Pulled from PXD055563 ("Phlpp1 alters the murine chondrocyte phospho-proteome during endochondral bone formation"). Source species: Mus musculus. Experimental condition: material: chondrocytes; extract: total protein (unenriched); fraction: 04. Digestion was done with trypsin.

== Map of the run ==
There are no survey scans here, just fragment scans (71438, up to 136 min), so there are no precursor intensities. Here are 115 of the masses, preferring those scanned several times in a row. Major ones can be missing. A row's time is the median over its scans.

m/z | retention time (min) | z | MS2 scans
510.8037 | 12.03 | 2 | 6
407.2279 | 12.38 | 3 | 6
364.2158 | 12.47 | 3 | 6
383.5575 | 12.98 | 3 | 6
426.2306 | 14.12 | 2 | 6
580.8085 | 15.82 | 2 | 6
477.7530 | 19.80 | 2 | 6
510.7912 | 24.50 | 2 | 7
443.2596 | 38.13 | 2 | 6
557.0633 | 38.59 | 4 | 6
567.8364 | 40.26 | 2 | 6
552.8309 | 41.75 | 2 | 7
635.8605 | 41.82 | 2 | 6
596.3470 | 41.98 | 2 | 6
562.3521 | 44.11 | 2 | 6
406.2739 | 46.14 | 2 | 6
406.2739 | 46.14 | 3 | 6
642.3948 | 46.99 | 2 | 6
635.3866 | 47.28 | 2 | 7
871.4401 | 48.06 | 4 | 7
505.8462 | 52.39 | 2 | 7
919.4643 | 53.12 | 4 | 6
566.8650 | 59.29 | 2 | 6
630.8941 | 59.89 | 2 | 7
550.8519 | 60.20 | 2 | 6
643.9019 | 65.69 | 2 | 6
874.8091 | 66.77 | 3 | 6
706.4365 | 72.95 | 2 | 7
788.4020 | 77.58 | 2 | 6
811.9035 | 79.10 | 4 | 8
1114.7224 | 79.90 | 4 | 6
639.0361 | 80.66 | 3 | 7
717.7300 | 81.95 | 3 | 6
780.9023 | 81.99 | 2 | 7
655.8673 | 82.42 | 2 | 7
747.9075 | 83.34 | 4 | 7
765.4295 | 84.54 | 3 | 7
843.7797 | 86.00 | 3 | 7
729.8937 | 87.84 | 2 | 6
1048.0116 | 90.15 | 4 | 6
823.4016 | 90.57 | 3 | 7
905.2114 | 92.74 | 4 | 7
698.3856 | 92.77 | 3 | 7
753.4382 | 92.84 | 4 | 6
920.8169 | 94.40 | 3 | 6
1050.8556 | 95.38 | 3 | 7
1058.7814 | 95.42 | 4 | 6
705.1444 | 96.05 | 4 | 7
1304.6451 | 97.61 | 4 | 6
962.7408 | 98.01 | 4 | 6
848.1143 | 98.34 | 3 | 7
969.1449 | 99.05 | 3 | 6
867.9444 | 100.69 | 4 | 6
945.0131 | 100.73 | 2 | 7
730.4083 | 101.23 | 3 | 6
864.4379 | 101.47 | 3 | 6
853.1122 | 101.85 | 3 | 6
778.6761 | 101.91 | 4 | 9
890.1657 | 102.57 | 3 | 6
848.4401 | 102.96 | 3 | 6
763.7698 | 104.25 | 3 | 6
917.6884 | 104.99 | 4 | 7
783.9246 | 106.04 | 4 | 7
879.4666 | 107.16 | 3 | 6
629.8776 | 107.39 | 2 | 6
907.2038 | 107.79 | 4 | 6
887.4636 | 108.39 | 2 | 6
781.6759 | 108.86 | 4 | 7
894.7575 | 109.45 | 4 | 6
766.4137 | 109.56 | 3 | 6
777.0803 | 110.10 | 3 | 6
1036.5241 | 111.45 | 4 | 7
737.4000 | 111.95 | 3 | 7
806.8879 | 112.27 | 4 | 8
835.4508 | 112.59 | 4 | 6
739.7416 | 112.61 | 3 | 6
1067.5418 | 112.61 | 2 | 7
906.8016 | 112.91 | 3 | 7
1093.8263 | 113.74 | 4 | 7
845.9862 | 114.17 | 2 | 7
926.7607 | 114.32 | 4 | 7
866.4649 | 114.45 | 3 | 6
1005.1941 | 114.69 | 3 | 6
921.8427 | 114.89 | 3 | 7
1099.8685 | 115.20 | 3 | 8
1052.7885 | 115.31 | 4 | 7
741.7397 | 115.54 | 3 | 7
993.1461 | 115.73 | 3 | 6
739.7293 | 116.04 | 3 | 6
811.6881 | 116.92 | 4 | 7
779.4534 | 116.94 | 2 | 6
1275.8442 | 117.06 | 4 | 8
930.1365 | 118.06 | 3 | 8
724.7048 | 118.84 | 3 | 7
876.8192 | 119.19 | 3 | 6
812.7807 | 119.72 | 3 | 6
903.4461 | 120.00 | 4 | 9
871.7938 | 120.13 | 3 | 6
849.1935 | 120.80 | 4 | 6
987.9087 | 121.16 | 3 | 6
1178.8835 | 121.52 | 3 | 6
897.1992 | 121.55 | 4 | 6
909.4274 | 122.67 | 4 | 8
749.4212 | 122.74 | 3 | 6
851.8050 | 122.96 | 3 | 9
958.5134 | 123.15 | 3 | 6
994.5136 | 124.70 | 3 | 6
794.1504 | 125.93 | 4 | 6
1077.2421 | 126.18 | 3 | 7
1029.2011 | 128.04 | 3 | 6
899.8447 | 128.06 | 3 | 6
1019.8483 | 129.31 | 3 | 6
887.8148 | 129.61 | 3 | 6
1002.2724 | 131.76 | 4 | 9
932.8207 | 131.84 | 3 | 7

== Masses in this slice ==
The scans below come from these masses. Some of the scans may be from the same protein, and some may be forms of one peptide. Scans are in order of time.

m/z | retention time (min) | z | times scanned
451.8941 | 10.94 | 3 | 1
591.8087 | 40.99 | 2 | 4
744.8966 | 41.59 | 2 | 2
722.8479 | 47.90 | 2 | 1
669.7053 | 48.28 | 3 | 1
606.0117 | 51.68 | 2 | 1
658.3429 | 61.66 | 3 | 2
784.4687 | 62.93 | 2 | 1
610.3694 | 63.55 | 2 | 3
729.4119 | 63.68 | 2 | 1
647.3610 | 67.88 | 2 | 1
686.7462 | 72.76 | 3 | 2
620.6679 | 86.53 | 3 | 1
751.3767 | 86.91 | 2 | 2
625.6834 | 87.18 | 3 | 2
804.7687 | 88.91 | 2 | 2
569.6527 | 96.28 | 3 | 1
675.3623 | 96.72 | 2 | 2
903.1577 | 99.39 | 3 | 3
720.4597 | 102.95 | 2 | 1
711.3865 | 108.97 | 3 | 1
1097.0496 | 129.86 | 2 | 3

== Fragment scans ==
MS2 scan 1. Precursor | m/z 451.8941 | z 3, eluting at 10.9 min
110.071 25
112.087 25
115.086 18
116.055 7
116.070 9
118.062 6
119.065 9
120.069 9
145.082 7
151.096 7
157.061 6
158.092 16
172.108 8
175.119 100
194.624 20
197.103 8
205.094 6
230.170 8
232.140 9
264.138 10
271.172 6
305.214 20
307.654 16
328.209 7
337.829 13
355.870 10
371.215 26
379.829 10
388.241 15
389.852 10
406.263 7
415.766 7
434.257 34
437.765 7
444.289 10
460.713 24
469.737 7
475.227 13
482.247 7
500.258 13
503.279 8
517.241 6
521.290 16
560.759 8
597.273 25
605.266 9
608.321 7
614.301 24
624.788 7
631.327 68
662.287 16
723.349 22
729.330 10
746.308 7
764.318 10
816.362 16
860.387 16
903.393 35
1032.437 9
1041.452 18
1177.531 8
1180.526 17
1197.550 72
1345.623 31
Peptide matches:
#1 (+304.21)-ESSDNEGRR [0.99]
Ion assignments: immonium R-NH3 = 112.087, y1-NH3 = 158.092, y1 = 175.119, y3++ = 194.624, cleaved tag = 305.214, y5-NH3++ = 307.654, y3-NH3 = 371.215, y3 = 388.241, a1 = 406.263, b1 = 434.257, y8++ = 460.713, y4-NH3 = 500.258, b2-H2O = 503.279, b2 = 521.290, b3 = 608.321, y5-NH3 = 614.301, y5 = 631.327, b4 = 723.349, y6-NH3 = 729.330, y7-NH3 = 816.362, y8-NH3 = 903.393

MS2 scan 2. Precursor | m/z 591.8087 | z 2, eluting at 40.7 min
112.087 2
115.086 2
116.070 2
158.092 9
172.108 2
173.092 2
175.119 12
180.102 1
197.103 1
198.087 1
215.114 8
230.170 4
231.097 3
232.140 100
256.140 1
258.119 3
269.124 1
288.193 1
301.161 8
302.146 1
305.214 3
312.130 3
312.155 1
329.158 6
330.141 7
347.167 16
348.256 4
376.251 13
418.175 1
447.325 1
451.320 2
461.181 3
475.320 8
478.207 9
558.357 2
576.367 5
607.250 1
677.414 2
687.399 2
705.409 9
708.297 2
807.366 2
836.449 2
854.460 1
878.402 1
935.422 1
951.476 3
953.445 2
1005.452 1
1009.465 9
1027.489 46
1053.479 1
Peptide matches:
#1 (+304.21)-AVTEMN(+0.98)GR [0.99]
Ion assignments: immonium R-NH3 = 112.087, y1-NH3 = 158.092, y1 = 175.119, y2-NH3 = 215.114, y4-NH3++ = 231.097, y2 = 232.140, cleaved tag = 305.214, y3-H2O = 329.158, y3-NH3 = 330.141, y3 = 347.167, a1 = 348.256, b1 = 376.251, a2 = 447.325, y4-NH3 = 461.181, b2 = 475.320, y4 = 478.207, b3-H2O = 558.357, b3 = 576.367, y5 = 607.250, a4 = 677.414, b4-H2O = 687.399, b4 = 705.409, y6 = 708.297, y7 = 807.366, b5 = 836.449, b6 = 951.476

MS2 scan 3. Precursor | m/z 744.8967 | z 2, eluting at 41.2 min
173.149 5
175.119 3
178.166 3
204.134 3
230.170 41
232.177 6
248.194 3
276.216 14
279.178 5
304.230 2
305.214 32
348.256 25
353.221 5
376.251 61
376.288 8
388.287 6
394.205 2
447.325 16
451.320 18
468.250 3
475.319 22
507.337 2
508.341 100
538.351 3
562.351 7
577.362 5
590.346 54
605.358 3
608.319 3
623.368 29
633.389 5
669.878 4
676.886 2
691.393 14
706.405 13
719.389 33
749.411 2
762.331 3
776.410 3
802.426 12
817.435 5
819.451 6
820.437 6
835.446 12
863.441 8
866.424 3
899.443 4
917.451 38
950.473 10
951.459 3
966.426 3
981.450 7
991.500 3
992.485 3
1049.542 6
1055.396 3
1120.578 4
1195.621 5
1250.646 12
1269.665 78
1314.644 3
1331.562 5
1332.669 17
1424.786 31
Peptide matches:
#1 (+304.21)-AVDEM(+15.99)N(+0.98)GK(+304.21) [0.99]
Ion assignments: cleaved tag = 305.214, a1 = 348.256, b1 = 376.251, a2 = 447.325, y1 = 451.320, b2 = 475.319, y2 = 508.341, a3 = 562.351, b3 = 590.346, y3-H2O = 605.358, y3 = 623.368, a4 = 691.393, y4-CH4SO = 706.405, b4 = 719.389, b5-CH4SO = 802.426, y5-CH4SO = 835.446, b5 = 866.424, y5 = 899.443, b6-CH4SO = 917.451, y6-CH4SO = 950.473, b6 = 981.450, y7-CH4SO = 1049.542

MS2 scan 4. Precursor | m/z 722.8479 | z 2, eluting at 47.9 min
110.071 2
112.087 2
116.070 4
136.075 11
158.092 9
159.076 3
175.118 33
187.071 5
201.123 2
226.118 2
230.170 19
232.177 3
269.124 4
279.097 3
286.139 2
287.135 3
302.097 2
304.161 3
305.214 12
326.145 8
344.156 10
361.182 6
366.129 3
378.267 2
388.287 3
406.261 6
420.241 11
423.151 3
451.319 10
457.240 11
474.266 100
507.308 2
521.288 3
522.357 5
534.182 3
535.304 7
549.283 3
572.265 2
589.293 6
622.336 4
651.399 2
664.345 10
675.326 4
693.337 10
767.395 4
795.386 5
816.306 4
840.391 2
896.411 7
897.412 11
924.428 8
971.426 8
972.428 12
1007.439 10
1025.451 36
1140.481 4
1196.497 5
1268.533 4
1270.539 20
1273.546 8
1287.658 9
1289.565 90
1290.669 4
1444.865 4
Peptide matches:
#1 (+304.21)-DEGSYDLGER [0.99]
Ion assignments: immonium R-NH3 = 112.087, immonium Y = 136.075, y1-NH3 = 158.092, int(EG-CO) = 159.076, y1 = 175.118, int(EG) = 187.071, int(YD) = 279.097, int(DLG) = 286.139, y2-NH3 = 287.135, y2 = 304.161, cleaved tag = 305.214, y3-NH3 = 344.156, y3 = 361.182, int(SYD) = 366.129, b1 = 420.241, int(GSYD) = 423.151, y4-NH3 = 457.240, y4 = 474.266, a2 = 521.288, b2 = 549.283, y5-NH3 = 572.265, y5 = 589.293, b4-H2O = 675.326, b4 = 693.337, y8 = 896.411, b6 = 971.426, y9-H2O = 1007.439, y9 = 1025.451

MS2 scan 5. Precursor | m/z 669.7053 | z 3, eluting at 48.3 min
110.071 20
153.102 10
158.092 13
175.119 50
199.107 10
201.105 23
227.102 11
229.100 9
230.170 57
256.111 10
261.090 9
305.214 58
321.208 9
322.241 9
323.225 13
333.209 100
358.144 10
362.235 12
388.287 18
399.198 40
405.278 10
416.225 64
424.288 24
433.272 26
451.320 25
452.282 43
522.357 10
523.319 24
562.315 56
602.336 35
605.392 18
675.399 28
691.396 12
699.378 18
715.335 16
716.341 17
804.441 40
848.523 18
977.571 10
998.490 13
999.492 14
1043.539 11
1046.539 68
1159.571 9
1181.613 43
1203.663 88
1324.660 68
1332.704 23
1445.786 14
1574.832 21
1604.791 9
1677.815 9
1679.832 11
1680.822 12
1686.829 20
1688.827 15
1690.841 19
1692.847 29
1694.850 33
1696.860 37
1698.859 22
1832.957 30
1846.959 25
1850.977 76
Peptide matches:
#1 (+304.21)-QELEPEEK(+304.21)PGSR [0.99]
Ion assignments: y1-NH3 = 158.092, y1 = 175.119, cleaved tag = 305.214, y4-NH3 = 399.198, a1 = 405.278, y4 = 416.225, b1 = 433.272, b2 = 562.315, y8++ = 602.336, b3 = 675.399, int(EEK(+304.21)) = 691.396, b4 = 804.441, y5 = 848.523, y6 = 977.571, b7 = 1159.571, y8 = 1203.663, y9 = 1332.704, y10 = 1445.786, y11 = 1574.832

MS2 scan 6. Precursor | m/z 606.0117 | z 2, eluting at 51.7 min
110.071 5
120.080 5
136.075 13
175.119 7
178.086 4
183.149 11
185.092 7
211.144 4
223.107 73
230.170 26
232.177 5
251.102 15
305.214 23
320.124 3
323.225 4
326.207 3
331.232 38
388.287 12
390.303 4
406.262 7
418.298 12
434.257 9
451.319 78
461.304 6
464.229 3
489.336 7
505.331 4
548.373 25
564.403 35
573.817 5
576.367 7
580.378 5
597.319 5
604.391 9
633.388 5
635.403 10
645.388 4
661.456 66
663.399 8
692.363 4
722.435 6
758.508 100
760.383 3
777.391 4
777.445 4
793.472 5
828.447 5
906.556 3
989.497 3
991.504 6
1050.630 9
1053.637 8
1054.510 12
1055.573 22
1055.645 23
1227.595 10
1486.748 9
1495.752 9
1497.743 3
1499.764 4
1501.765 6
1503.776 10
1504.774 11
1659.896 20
Peptide matches: no confident match

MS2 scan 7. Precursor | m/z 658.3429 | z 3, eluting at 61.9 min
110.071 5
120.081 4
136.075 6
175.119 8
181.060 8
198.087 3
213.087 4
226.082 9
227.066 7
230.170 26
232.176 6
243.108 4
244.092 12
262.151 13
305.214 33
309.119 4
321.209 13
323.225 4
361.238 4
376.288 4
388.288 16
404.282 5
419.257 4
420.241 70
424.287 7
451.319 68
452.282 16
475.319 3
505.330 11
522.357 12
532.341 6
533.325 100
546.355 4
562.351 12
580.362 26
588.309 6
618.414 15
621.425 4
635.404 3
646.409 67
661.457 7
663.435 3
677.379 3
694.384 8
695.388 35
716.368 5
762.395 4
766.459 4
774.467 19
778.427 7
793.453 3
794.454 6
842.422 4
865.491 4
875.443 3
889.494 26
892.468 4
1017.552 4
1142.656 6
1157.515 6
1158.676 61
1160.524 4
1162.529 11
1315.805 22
Peptide matches:
#1 (+304.21)-DLIQDQNM(+15.99)DEK(+304.21) [0.99]
Ion assignments: int(QN) = 243.108, int(QD) = 244.092, cleaved tag = 305.214, b1 = 420.241, y1 = 451.319, a2 = 505.330, b2 = 533.325, y2-H2O = 562.351, y2 = 580.362, a3 = 618.414, b3 = 646.409, y3-H2O = 677.379, y3 = 695.388, b4 = 774.467, y4-CH4SO = 778.427, y4 = 842.422, b5 = 889.494, y5-CH4SO = 892.468, b6 = 1017.552

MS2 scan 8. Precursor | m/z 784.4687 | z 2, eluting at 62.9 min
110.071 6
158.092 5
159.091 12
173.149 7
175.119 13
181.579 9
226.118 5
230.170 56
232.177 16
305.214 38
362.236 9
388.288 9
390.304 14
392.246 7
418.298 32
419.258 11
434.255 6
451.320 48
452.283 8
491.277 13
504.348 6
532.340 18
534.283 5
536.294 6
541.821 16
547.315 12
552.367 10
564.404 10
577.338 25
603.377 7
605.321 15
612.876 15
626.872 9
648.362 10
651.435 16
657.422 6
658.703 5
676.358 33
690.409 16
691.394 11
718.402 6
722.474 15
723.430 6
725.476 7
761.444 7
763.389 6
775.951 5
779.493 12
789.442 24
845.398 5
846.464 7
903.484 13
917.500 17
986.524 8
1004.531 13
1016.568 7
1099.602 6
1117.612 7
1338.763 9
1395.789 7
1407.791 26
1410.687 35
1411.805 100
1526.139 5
Peptide matches:
#1 (+304.21)-NQEIQSLK(+304.21) [0.99]
Ion assignments: cleaved tag = 305.214, b1 = 419.258, y1 = 451.320, b2 = 547.315, y2 = 564.404, a3 = 648.362, y3 = 651.435, b3 = 676.358, a4 = 761.444, parent-NH3++ = 775.951, y4 = 779.493, b4 = 789.442, b5 = 917.500, b6-H2O = 986.524, b6 = 1004.531, b7-H2O = 1099.602, b7 = 1117.612

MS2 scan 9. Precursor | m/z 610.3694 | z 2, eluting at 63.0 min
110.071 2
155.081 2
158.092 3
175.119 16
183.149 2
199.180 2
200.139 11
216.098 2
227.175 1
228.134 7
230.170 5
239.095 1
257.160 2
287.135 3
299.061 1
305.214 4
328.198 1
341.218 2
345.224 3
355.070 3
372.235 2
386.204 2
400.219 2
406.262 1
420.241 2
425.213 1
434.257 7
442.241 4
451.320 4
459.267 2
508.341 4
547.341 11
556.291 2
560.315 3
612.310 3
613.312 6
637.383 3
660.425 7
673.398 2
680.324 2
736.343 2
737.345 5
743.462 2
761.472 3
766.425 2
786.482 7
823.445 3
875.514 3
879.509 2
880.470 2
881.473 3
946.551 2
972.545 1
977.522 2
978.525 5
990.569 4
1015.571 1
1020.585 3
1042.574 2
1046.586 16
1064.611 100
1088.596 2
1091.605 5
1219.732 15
Peptide matches:
#1 (+304.21)-EIITNAVR [0.99]
Ion assignments: y1-NH3 = 158.092, y1 = 175.119, y2-NH3 = 257.160, int(TNA) = 287.135, cleaved tag = 305.214, y3-NH3 = 328.198, y3 = 345.224, int(TNAV) = 386.204, int(ITNA) = 400.219, a1 = 406.262, b1 = 434.257, y4-NH3 = 442.241, y4 = 459.267, b2 = 547.341, y5 = 560.315, b3 = 660.425, y6 = 673.398, b4-H2O = 743.462, b4 = 761.472, y7 = 786.482, b5 = 875.514, b6 = 946.551, parent = 1219.732

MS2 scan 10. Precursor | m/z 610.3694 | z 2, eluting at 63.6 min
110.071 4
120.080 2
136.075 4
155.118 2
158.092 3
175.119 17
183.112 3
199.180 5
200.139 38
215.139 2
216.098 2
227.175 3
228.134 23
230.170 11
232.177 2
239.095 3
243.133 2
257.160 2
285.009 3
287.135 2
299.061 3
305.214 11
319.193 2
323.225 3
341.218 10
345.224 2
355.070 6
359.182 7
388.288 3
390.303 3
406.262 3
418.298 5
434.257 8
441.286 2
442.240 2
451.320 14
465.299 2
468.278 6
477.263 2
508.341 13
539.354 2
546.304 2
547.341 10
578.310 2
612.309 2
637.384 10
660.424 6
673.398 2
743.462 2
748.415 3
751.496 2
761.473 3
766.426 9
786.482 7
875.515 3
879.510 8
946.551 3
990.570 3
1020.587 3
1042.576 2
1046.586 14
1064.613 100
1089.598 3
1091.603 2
The same precursor as scan 9. Recurring here: scan 9's b3, b4, b5, b6, y1, y3, y6 and y7.
Peptide matches:
#1 (+304.21)-EIITNAVR [0.99]
Ion assignments: y1-NH3 = 158.092, y1 = 175.119, y2-NH3 = 257.160, cleaved tag = 305.214, y3 = 345.224, a1 = 406.262, b1 = 434.257, y4-NH3 = 442.240, b2 = 547.341, b3 = 660.424, y6 = 673.398, b4-H2O = 743.462, b4 = 761.473, y7 = 786.482, b5 = 875.515, b6 = 946.551

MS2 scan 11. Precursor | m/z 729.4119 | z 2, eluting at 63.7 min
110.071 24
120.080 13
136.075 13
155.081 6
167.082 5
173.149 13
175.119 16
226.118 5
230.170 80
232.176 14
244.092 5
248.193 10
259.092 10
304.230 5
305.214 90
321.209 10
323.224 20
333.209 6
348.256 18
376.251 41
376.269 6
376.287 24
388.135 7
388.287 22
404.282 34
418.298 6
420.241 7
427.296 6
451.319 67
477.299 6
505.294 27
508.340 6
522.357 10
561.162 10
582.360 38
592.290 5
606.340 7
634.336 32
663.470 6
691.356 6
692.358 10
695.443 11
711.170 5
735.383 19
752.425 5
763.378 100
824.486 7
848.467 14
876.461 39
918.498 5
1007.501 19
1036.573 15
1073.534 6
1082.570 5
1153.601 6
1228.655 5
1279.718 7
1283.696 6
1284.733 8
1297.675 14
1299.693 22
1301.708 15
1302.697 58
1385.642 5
Peptide matches:
#1 (+304.21)-AEEEIMK(+304.21) [0.99]
Ion assignments: cleaved tag = 305.214, a1 = 348.256, b1 = 376.251, int(EEE) = 388.135, y1 = 451.319, a2 = 477.299, b2 = 505.294, y2 = 582.360, a3 = 606.340, b3 = 634.336, y3 = 695.443, a4 = 735.383, b4 = 763.378, y4 = 824.486, a5 = 848.467, b5 = 876.461, b6 = 1007.501, y6 = 1082.570

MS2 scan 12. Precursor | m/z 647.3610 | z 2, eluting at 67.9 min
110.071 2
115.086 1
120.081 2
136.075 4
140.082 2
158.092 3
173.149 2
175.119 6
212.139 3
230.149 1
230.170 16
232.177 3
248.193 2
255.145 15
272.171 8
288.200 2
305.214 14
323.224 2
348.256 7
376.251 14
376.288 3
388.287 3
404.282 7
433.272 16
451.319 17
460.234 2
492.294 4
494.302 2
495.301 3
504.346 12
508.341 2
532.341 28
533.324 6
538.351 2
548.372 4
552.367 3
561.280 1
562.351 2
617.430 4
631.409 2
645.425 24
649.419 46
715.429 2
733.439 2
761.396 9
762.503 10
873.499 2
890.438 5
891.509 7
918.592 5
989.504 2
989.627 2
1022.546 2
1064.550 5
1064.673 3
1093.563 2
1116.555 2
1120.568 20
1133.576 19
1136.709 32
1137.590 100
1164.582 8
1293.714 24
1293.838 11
Peptide matches:
#1 (+304.21)-VELSTGMPR [0.90]
Ion assignments: y1-NH3 = 158.092, y1 = 175.119, y2-NH3 = 255.145, y2 = 272.171, cleaved tag = 305.214, a1 = 376.288, b1 = 404.282, y4 = 460.234, b2 = 533.324, y5 = 561.280, b4-H2O = 715.429, b4 = 733.439, y7 = 761.396, b6-H2O = 873.499, y8 = 890.438, b6 = 891.509, b7 = 1022.546, parent = 1293.714

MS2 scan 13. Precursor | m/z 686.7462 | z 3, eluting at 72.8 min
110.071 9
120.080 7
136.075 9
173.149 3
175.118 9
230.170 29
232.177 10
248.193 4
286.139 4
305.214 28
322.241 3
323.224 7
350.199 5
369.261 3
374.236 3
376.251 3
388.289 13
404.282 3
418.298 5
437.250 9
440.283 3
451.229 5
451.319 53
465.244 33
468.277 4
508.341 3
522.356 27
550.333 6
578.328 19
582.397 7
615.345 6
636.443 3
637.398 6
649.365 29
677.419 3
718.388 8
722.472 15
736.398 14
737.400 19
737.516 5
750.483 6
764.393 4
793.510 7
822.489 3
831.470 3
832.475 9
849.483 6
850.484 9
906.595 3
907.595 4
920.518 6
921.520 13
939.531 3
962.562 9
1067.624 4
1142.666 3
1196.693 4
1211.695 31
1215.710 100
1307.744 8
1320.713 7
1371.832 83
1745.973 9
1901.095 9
Peptide matches: unidentified
Some peaks fit a peptide that may have been co-isolated: (+304.21)-C(+57.02)LASIAK(+304.21) (2+, m/z 685.92): y1 = 451.319, y2 = 522.356, b2 = 578.328, b3 = 649.365, y4 = 722.472, b4 = 736.398, y5 = 793.510, b5 = 849.483, y6 = 906.595, b6 = 920.518

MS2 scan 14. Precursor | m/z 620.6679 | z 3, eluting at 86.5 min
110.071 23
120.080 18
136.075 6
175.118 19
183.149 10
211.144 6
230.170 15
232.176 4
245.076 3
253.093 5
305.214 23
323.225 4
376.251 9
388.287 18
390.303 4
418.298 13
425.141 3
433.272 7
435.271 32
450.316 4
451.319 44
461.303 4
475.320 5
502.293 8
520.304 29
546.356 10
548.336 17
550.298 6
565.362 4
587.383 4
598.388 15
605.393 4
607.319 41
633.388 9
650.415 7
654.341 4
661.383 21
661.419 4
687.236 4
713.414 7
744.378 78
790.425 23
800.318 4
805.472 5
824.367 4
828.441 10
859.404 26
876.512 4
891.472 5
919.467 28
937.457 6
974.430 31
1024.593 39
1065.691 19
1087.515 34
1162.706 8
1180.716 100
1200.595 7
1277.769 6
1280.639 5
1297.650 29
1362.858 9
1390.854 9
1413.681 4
Peptide matches:
#1 (+304.21)-IGADEEIDDFK(+304.21) [0.99]
Ion assignments: immonium F = 120.080, cleaved tag = 305.214, a1 = 390.303, b1 = 418.298, y1 = 451.319, b2 = 475.320, b3 = 546.356, y2 = 598.388, b4 = 661.383, y3 = 713.414, b5 = 790.425, y4 = 828.441, a6 = 891.472, b6 = 919.467
Likely co-fragmented peptide: (+304.21)-AGSLK(+304.21)DPLLDDHGDFIR (4+, m/z 620.10): y1 = 175.118, b2 = 433.272, y3 = 435.271, b3 = 520.304, y4 = 550.298, y5 = 607.319, b4 = 633.388, y6 = 744.378, y7 = 859.404, y8 = 974.430, b5 = 1065.691, y9 = 1087.515, b6 = 1180.716, y10 = 1200.595, b7 = 1277.769, y11 = 1297.650, b8 = 1390.854

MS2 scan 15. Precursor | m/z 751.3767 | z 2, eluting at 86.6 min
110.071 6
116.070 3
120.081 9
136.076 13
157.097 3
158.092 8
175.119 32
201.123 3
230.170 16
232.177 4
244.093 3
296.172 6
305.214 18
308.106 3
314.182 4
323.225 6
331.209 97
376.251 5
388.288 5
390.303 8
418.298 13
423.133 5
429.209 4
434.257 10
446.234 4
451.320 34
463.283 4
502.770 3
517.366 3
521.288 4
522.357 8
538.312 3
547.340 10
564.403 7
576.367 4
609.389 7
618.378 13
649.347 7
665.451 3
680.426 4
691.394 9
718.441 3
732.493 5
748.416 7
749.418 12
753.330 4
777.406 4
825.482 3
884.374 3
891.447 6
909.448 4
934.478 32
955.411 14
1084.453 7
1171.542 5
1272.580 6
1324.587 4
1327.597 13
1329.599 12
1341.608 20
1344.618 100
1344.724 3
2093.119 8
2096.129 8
Peptide matches:
#1 (+304.21)-LEAMC(+57.02)FDGVR [0.99]
Ion assignments: immonium F = 120.081, y1-NH3 = 158.092, y1 = 175.119, cleaved tag = 305.214, y3-NH3 = 314.182, y3 = 331.209, a1 = 390.303, b1 = 418.298, int(C(+57.02)FD) = 423.133, y4-NH3 = 429.209, y4 = 446.234, b2 = 547.340, b3 = 618.378, b4 = 749.418, y6 = 753.330, y7 = 884.374, b5 = 909.448, y8 = 955.411, y9 = 1084.453, b7 = 1171.542

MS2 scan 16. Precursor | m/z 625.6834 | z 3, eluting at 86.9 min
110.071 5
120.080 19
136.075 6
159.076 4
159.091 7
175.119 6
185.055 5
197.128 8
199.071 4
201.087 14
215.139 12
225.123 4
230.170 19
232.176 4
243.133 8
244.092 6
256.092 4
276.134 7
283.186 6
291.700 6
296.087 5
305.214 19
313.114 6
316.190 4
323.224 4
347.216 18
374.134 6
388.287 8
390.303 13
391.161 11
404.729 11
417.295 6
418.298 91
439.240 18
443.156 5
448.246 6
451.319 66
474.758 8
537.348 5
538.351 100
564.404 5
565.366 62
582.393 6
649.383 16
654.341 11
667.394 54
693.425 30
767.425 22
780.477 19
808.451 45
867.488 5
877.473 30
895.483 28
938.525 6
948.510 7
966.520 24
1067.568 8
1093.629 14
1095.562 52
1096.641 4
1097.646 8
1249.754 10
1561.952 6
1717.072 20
Peptide matches:
#1 (+304.21)-IFQDSAELESK(+304.21) [0.99]
Ion assignments: immonium F = 120.080, int(SA) = 159.076, int(AE) = 201.087, int(EL-CO) = 215.139, int(EL-H2O) = 225.123, int(EL) = 243.133, int(QD) = 244.092, int(FQ) = 276.134, cleaved tag = 305.214, a1 = 390.303, int(FQD) = 391.161, b1 = 418.298, y1 = 451.319, y2 = 538.351, b2 = 565.366, y3-H2O = 649.383, y3 = 667.394, b3 = 693.425, y4 = 780.477, b4 = 808.451, a5 = 867.488, b5-H2O = 877.473, b5 = 895.483, a6 = 938.525, b6-H2O = 948.510, b6 = 966.520, a7 = 1067.568, b7 = 1095.562

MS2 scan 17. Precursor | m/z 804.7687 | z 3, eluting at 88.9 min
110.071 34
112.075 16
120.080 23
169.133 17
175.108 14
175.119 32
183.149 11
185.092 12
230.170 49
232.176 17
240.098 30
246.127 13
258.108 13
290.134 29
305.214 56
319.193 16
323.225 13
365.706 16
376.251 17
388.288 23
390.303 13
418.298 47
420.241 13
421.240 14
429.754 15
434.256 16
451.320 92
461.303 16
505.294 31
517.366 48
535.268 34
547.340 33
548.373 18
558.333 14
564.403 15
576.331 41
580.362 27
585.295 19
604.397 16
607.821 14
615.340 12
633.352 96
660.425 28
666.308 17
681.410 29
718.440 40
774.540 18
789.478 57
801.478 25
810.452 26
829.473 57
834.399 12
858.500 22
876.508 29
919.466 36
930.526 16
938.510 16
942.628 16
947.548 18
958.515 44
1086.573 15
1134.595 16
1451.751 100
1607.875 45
Peptide matches:
#1 (+304.21)-AEAGPVEQQFLQETEK(+304.21) [0.99]
Ion assignments: immonium F = 120.080, int(EAG-H2O) = 240.098, int(EAG) = 258.108, cleaved tag = 305.214, b1 = 376.251, y1 = 451.320, b2 = 505.294, b3 = 576.331, y2 = 580.362, b4-H2O = 615.340, b4 = 633.352, y3 = 681.410, a6 = 801.478, y4 = 810.452, b6 = 829.473, a7 = 930.526, y5 = 938.510, b7 = 958.515, b8 = 1086.573

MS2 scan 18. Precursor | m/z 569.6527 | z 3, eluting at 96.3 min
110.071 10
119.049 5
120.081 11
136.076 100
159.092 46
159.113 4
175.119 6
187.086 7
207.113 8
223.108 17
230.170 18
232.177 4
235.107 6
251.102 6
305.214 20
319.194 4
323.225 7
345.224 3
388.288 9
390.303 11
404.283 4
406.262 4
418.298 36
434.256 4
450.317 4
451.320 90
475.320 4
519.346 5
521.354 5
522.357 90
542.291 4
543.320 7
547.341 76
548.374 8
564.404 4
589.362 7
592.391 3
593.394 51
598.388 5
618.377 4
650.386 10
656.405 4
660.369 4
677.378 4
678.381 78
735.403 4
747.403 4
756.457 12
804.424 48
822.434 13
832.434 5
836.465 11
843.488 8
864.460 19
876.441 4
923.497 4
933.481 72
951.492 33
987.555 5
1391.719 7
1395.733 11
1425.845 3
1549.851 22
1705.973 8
Peptide matches:
#1 (+304.21)-IEMWSYAAK(+304.21) [0.99]
Ion assignments: immonium Y = 136.076, immonium W = 159.092, int(YA-CO) = 207.113, int(SY-CO) = 223.108, int(YA) = 235.107, int(SY) = 251.102, cleaved tag = 305.214, a1 = 390.303, b1 = 418.298, y1 = 451.320, a2 = 519.346, y2 = 522.357, b2 = 547.341, y3 = 593.394, a3 = 650.386, b3-H2O = 660.369, b3 = 678.381, y4 = 756.457, a4 = 836.465, y5 = 843.488, b4 = 864.460, a5 = 923.497, b5-H2O = 933.481, b5 = 951.492

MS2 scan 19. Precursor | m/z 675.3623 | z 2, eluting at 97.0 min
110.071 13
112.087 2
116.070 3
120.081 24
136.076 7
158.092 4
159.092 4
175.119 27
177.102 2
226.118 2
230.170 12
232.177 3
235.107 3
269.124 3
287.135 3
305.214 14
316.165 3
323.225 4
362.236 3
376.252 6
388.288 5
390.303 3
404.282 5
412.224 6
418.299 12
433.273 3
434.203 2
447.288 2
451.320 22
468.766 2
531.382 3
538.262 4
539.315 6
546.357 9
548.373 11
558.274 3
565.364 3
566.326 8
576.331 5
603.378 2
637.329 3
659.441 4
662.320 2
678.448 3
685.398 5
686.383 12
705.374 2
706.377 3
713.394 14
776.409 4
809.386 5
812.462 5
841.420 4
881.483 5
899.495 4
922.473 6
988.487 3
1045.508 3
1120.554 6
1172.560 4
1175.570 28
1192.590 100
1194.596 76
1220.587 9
Peptide matches:
#1 (+304.21)-GFGFVSFER [0.99]
Ion assignments: immonium R-NH3 = 112.087, immonium F = 120.081, y1-NH3 = 158.092, y1 = 175.119, y2-NH3 = 287.135, cleaved tag = 305.214, b1 = 362.236, y3-NH3 = 434.203, y4 = 538.262, b3 = 566.326, y5 = 637.329, a4 = 685.398, b4 = 713.394, b5 = 812.462, y7 = 841.420, b6-H2O = 881.483, b6 = 899.495, y8 = 988.487

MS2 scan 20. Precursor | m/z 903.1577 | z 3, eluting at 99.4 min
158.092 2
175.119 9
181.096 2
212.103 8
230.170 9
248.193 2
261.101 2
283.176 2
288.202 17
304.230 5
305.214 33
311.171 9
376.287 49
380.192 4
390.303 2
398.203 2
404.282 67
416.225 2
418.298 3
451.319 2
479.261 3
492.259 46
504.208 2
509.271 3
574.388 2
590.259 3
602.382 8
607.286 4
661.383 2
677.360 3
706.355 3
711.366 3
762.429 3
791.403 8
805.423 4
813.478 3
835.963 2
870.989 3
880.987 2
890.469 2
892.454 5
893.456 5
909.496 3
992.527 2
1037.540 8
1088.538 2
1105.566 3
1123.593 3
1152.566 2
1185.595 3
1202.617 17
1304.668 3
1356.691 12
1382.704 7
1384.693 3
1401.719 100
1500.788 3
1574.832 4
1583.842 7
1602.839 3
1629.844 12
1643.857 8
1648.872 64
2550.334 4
Peptide matches:
#1 (+304.21)-INETFVDK(+304.21)DFVPYQDIR [0.90]
Ion assignments: y1-NH3 = 158.092, y1 = 175.119, y2 = 288.202, cleaved tag = 305.214, a1 = 390.303, b1 = 418.298, b3 = 661.383, b4 = 762.429, y6 = 791.403, b9++ = 835.963, y7 = 890.469, b5 = 909.496, y8 = 1037.540, b7 = 1123.593, y9 = 1152.566

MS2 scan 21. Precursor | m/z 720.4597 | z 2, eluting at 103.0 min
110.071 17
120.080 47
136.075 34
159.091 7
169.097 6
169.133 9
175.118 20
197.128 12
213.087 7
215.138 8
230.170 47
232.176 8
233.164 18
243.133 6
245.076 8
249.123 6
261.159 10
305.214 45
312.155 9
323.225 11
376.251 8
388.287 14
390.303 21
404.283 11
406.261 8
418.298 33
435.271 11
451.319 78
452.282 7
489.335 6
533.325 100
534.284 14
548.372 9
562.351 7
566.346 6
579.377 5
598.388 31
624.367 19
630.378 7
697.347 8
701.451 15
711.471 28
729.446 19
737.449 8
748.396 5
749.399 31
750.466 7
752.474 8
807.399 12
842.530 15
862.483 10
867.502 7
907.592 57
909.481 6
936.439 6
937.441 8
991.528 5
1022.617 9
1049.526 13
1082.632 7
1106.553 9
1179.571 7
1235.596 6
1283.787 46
Peptide matches:
#1 (+304.21)-LDPVLFK(+304.21) [0.99]
Ion assignments: immonium F = 120.080, int(PV-CO) = 169.133, int(PV) = 197.128, int(DP) = 213.087, int(LF-CO) = 233.164, int(LF) = 261.159, cleaved tag = 305.214, int(DPV) = 312.155, a1 = 390.303, b1 = 418.298, y1 = 451.319, b2 = 533.325, y2 = 598.388, b3 = 630.378, a4 = 701.451, y3 = 711.471, b4 = 729.446, b5 = 842.530, y5 = 907.592, y6 = 1022.617

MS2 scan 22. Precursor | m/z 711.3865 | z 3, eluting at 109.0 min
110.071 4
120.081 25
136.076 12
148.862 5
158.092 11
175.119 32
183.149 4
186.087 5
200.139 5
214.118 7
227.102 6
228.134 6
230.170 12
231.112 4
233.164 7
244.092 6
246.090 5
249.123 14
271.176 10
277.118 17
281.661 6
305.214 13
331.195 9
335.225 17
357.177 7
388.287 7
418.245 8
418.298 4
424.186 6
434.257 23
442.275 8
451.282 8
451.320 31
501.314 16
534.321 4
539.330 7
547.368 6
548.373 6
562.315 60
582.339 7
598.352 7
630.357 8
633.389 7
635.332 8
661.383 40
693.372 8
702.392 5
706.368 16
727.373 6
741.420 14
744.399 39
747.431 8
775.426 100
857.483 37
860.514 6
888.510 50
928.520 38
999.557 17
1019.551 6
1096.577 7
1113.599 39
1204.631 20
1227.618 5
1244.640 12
Peptide matches:
#1 (+304.21)-EQVNLMNAAINELNVR [0.99]
Ion assignments: y1-NH3 = 158.092, y1 = 175.119, int(NA) = 186.087, int(QV-CO) = 200.139, int(VN) = 214.118, int(QV) = 228.134, int(NE) = 244.092, int(MN) = 246.090, cleaved tag = 305.214, int(INE) = 357.177, b1 = 434.257, y4 = 501.314, a2 = 534.321, b2 = 562.315, y5 = 630.357, a3 = 633.389, b3 = 661.383, y6-NH3 = 727.373, y6 = 744.399, a4 = 747.431, b4 = 775.426, y7 = 857.483, a5 = 860.514, b5 = 888.510, y8 = 928.520, y9 = 999.557, b6 = 1019.551, y10-NH3 = 1096.577, y10 = 1113.599, b8 = 1204.631, y11-NH3 = 1227.618, y11 = 1244.640

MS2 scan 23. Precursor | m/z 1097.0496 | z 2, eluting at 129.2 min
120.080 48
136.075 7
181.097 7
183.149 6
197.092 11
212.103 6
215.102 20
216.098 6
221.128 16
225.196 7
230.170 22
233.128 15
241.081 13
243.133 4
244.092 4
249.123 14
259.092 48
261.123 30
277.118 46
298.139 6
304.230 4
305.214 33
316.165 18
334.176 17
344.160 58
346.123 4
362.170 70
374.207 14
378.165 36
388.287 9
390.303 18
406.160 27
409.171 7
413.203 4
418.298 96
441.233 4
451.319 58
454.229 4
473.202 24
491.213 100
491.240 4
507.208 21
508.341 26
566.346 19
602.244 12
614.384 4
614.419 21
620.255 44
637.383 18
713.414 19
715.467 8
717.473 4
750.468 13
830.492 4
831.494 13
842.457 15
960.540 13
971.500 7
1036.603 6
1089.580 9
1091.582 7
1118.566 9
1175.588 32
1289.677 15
Peptide matches:
#1 (+42.01)-ATFEEVSVLGFEEFDK(+304.21) [0.99]
Ion assignments: immonium F = 120.080, b2-H2O = 197.092, b2 = 215.102, int(TF-CO) = 221.128, int(EE-H2O) = 241.081, int(TF) = 249.123, int(EE) = 259.092, int(FE) = 277.118, cleaved tag = 305.214, a3 = 334.176, b3-H2O = 344.160, b3 = 362.170, int(TFE) = 378.165, int(FEE) = 406.160, y1 = 451.319, b4-H2O = 473.202, b4 = 491.213, int(TFEE) = 507.208, y2 = 566.346, b5-H2O = 602.244, b5 = 620.255, y3 = 713.414, y4 = 842.457, y5 = 971.500, y6 = 1118.566, y7 = 1175.588
Likely co-fragmented peptide: (+304.21)-IPVTDEEQTNVPYIYAIGDILEGK(+304.21) (3+, m/z 1095.93): y2 = 508.341, b3 = 614.419, y3 = 637.383, b4 = 715.467, y4 = 750.468, b5 = 830.492

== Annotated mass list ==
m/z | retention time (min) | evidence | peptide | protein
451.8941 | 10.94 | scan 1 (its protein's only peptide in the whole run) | (+304.21)-ESSDNEGRR | Marchf7 (rests on one peptide)
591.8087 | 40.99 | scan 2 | (+304.21)-AVTEMN(+0.98)GR | Pabpc1 (or a close relative)
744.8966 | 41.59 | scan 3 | (+304.21)-AVDEM(+15.99)N(+0.98)GK(+304.21) | Pabpc1
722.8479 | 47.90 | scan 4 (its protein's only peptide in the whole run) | (+304.21)-DEGSYDLGER | Sdc2 (rests on one peptide)
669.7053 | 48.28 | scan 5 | (+304.21)-QELEPEEK(+304.21)PGSR | Akap9
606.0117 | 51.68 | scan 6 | unassigned | -
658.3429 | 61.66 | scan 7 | (+304.21)-DLIQDQNM(+15.99)DEK(+304.21) | Pnn
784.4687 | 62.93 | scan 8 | (+304.21)-NQEIQSLK(+304.21) | Akap9
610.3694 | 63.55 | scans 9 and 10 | (+304.21)-EIITNAVR | Rrm2
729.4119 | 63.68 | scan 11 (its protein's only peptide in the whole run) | (+304.21)-AEEEIMK(+304.21) | Igf2bp3 (rests on one peptide)
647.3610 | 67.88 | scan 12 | (+304.21)-VELSTGMPR | Srsf7
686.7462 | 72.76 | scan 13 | unassigned | -
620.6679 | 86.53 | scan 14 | (+304.21)-IGADEEIDDFK(+304.21) | Ppil4
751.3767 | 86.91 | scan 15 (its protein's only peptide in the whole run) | (+304.21)-LEAMC(+57.02)FDGVR | Eif1a (rests on one peptide)
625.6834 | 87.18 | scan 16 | (+304.21)-IFQDSAELESK(+304.21) | Rrm2
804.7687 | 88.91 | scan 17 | (+304.21)-AEAGPVEQQFLQETEK(+304.21) | Akap9
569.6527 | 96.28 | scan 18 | (+304.21)-IEMWSYAAK(+304.21) | Glg1
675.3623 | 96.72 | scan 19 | (+304.21)-GFGFVSFER | Pabpc1
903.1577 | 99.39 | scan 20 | (+304.21)-INETFVDK(+304.21)DFVPYQDIR | Ppil4
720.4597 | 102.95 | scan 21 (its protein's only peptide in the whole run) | (+304.21)-LDPVLFK(+304.21) | Ext1 (or a close relative) (rests on one peptide)
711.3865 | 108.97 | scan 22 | (+304.21)-EQVNLMNAAINELNVR | Akap9
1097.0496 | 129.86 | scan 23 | (+42.01)-ATFEEVSVLGFEEFDK(+304.21) | Txndc17

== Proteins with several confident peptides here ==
- Scans 2, 3 and 19: 3 peptides of Polyadenylate-binding protein 1 (Pabpc1, P29341). These scans cover residues 232-240, 247-254 and 349-356 of its 636 residues. 1 of the peptides could also come from a close relative.
- Scans 5, 8, 17 and 22: 4 peptides of A-kinase anchor protein 9 (Akap9, Q70FJ1). These scans cover residues 349-356, 465-480, 1945-1960 and 3337-3348 of its 3797 residues.
- Scans 9, 10 and 16: 2 peptides of Ribonucleoside-diphosphate reductase subunit M2 (Rrm2, P11157). These scans cover residues 51-61 and 292-299 of its 390 residues.
- Scans 14 and 20: 2 peptides of Peptidyl-prolyl cis-trans isomerase-like 4 (Ppil4, Q9CXG3). These scans cover residues 139-155 and 191-201 of its 492 residues.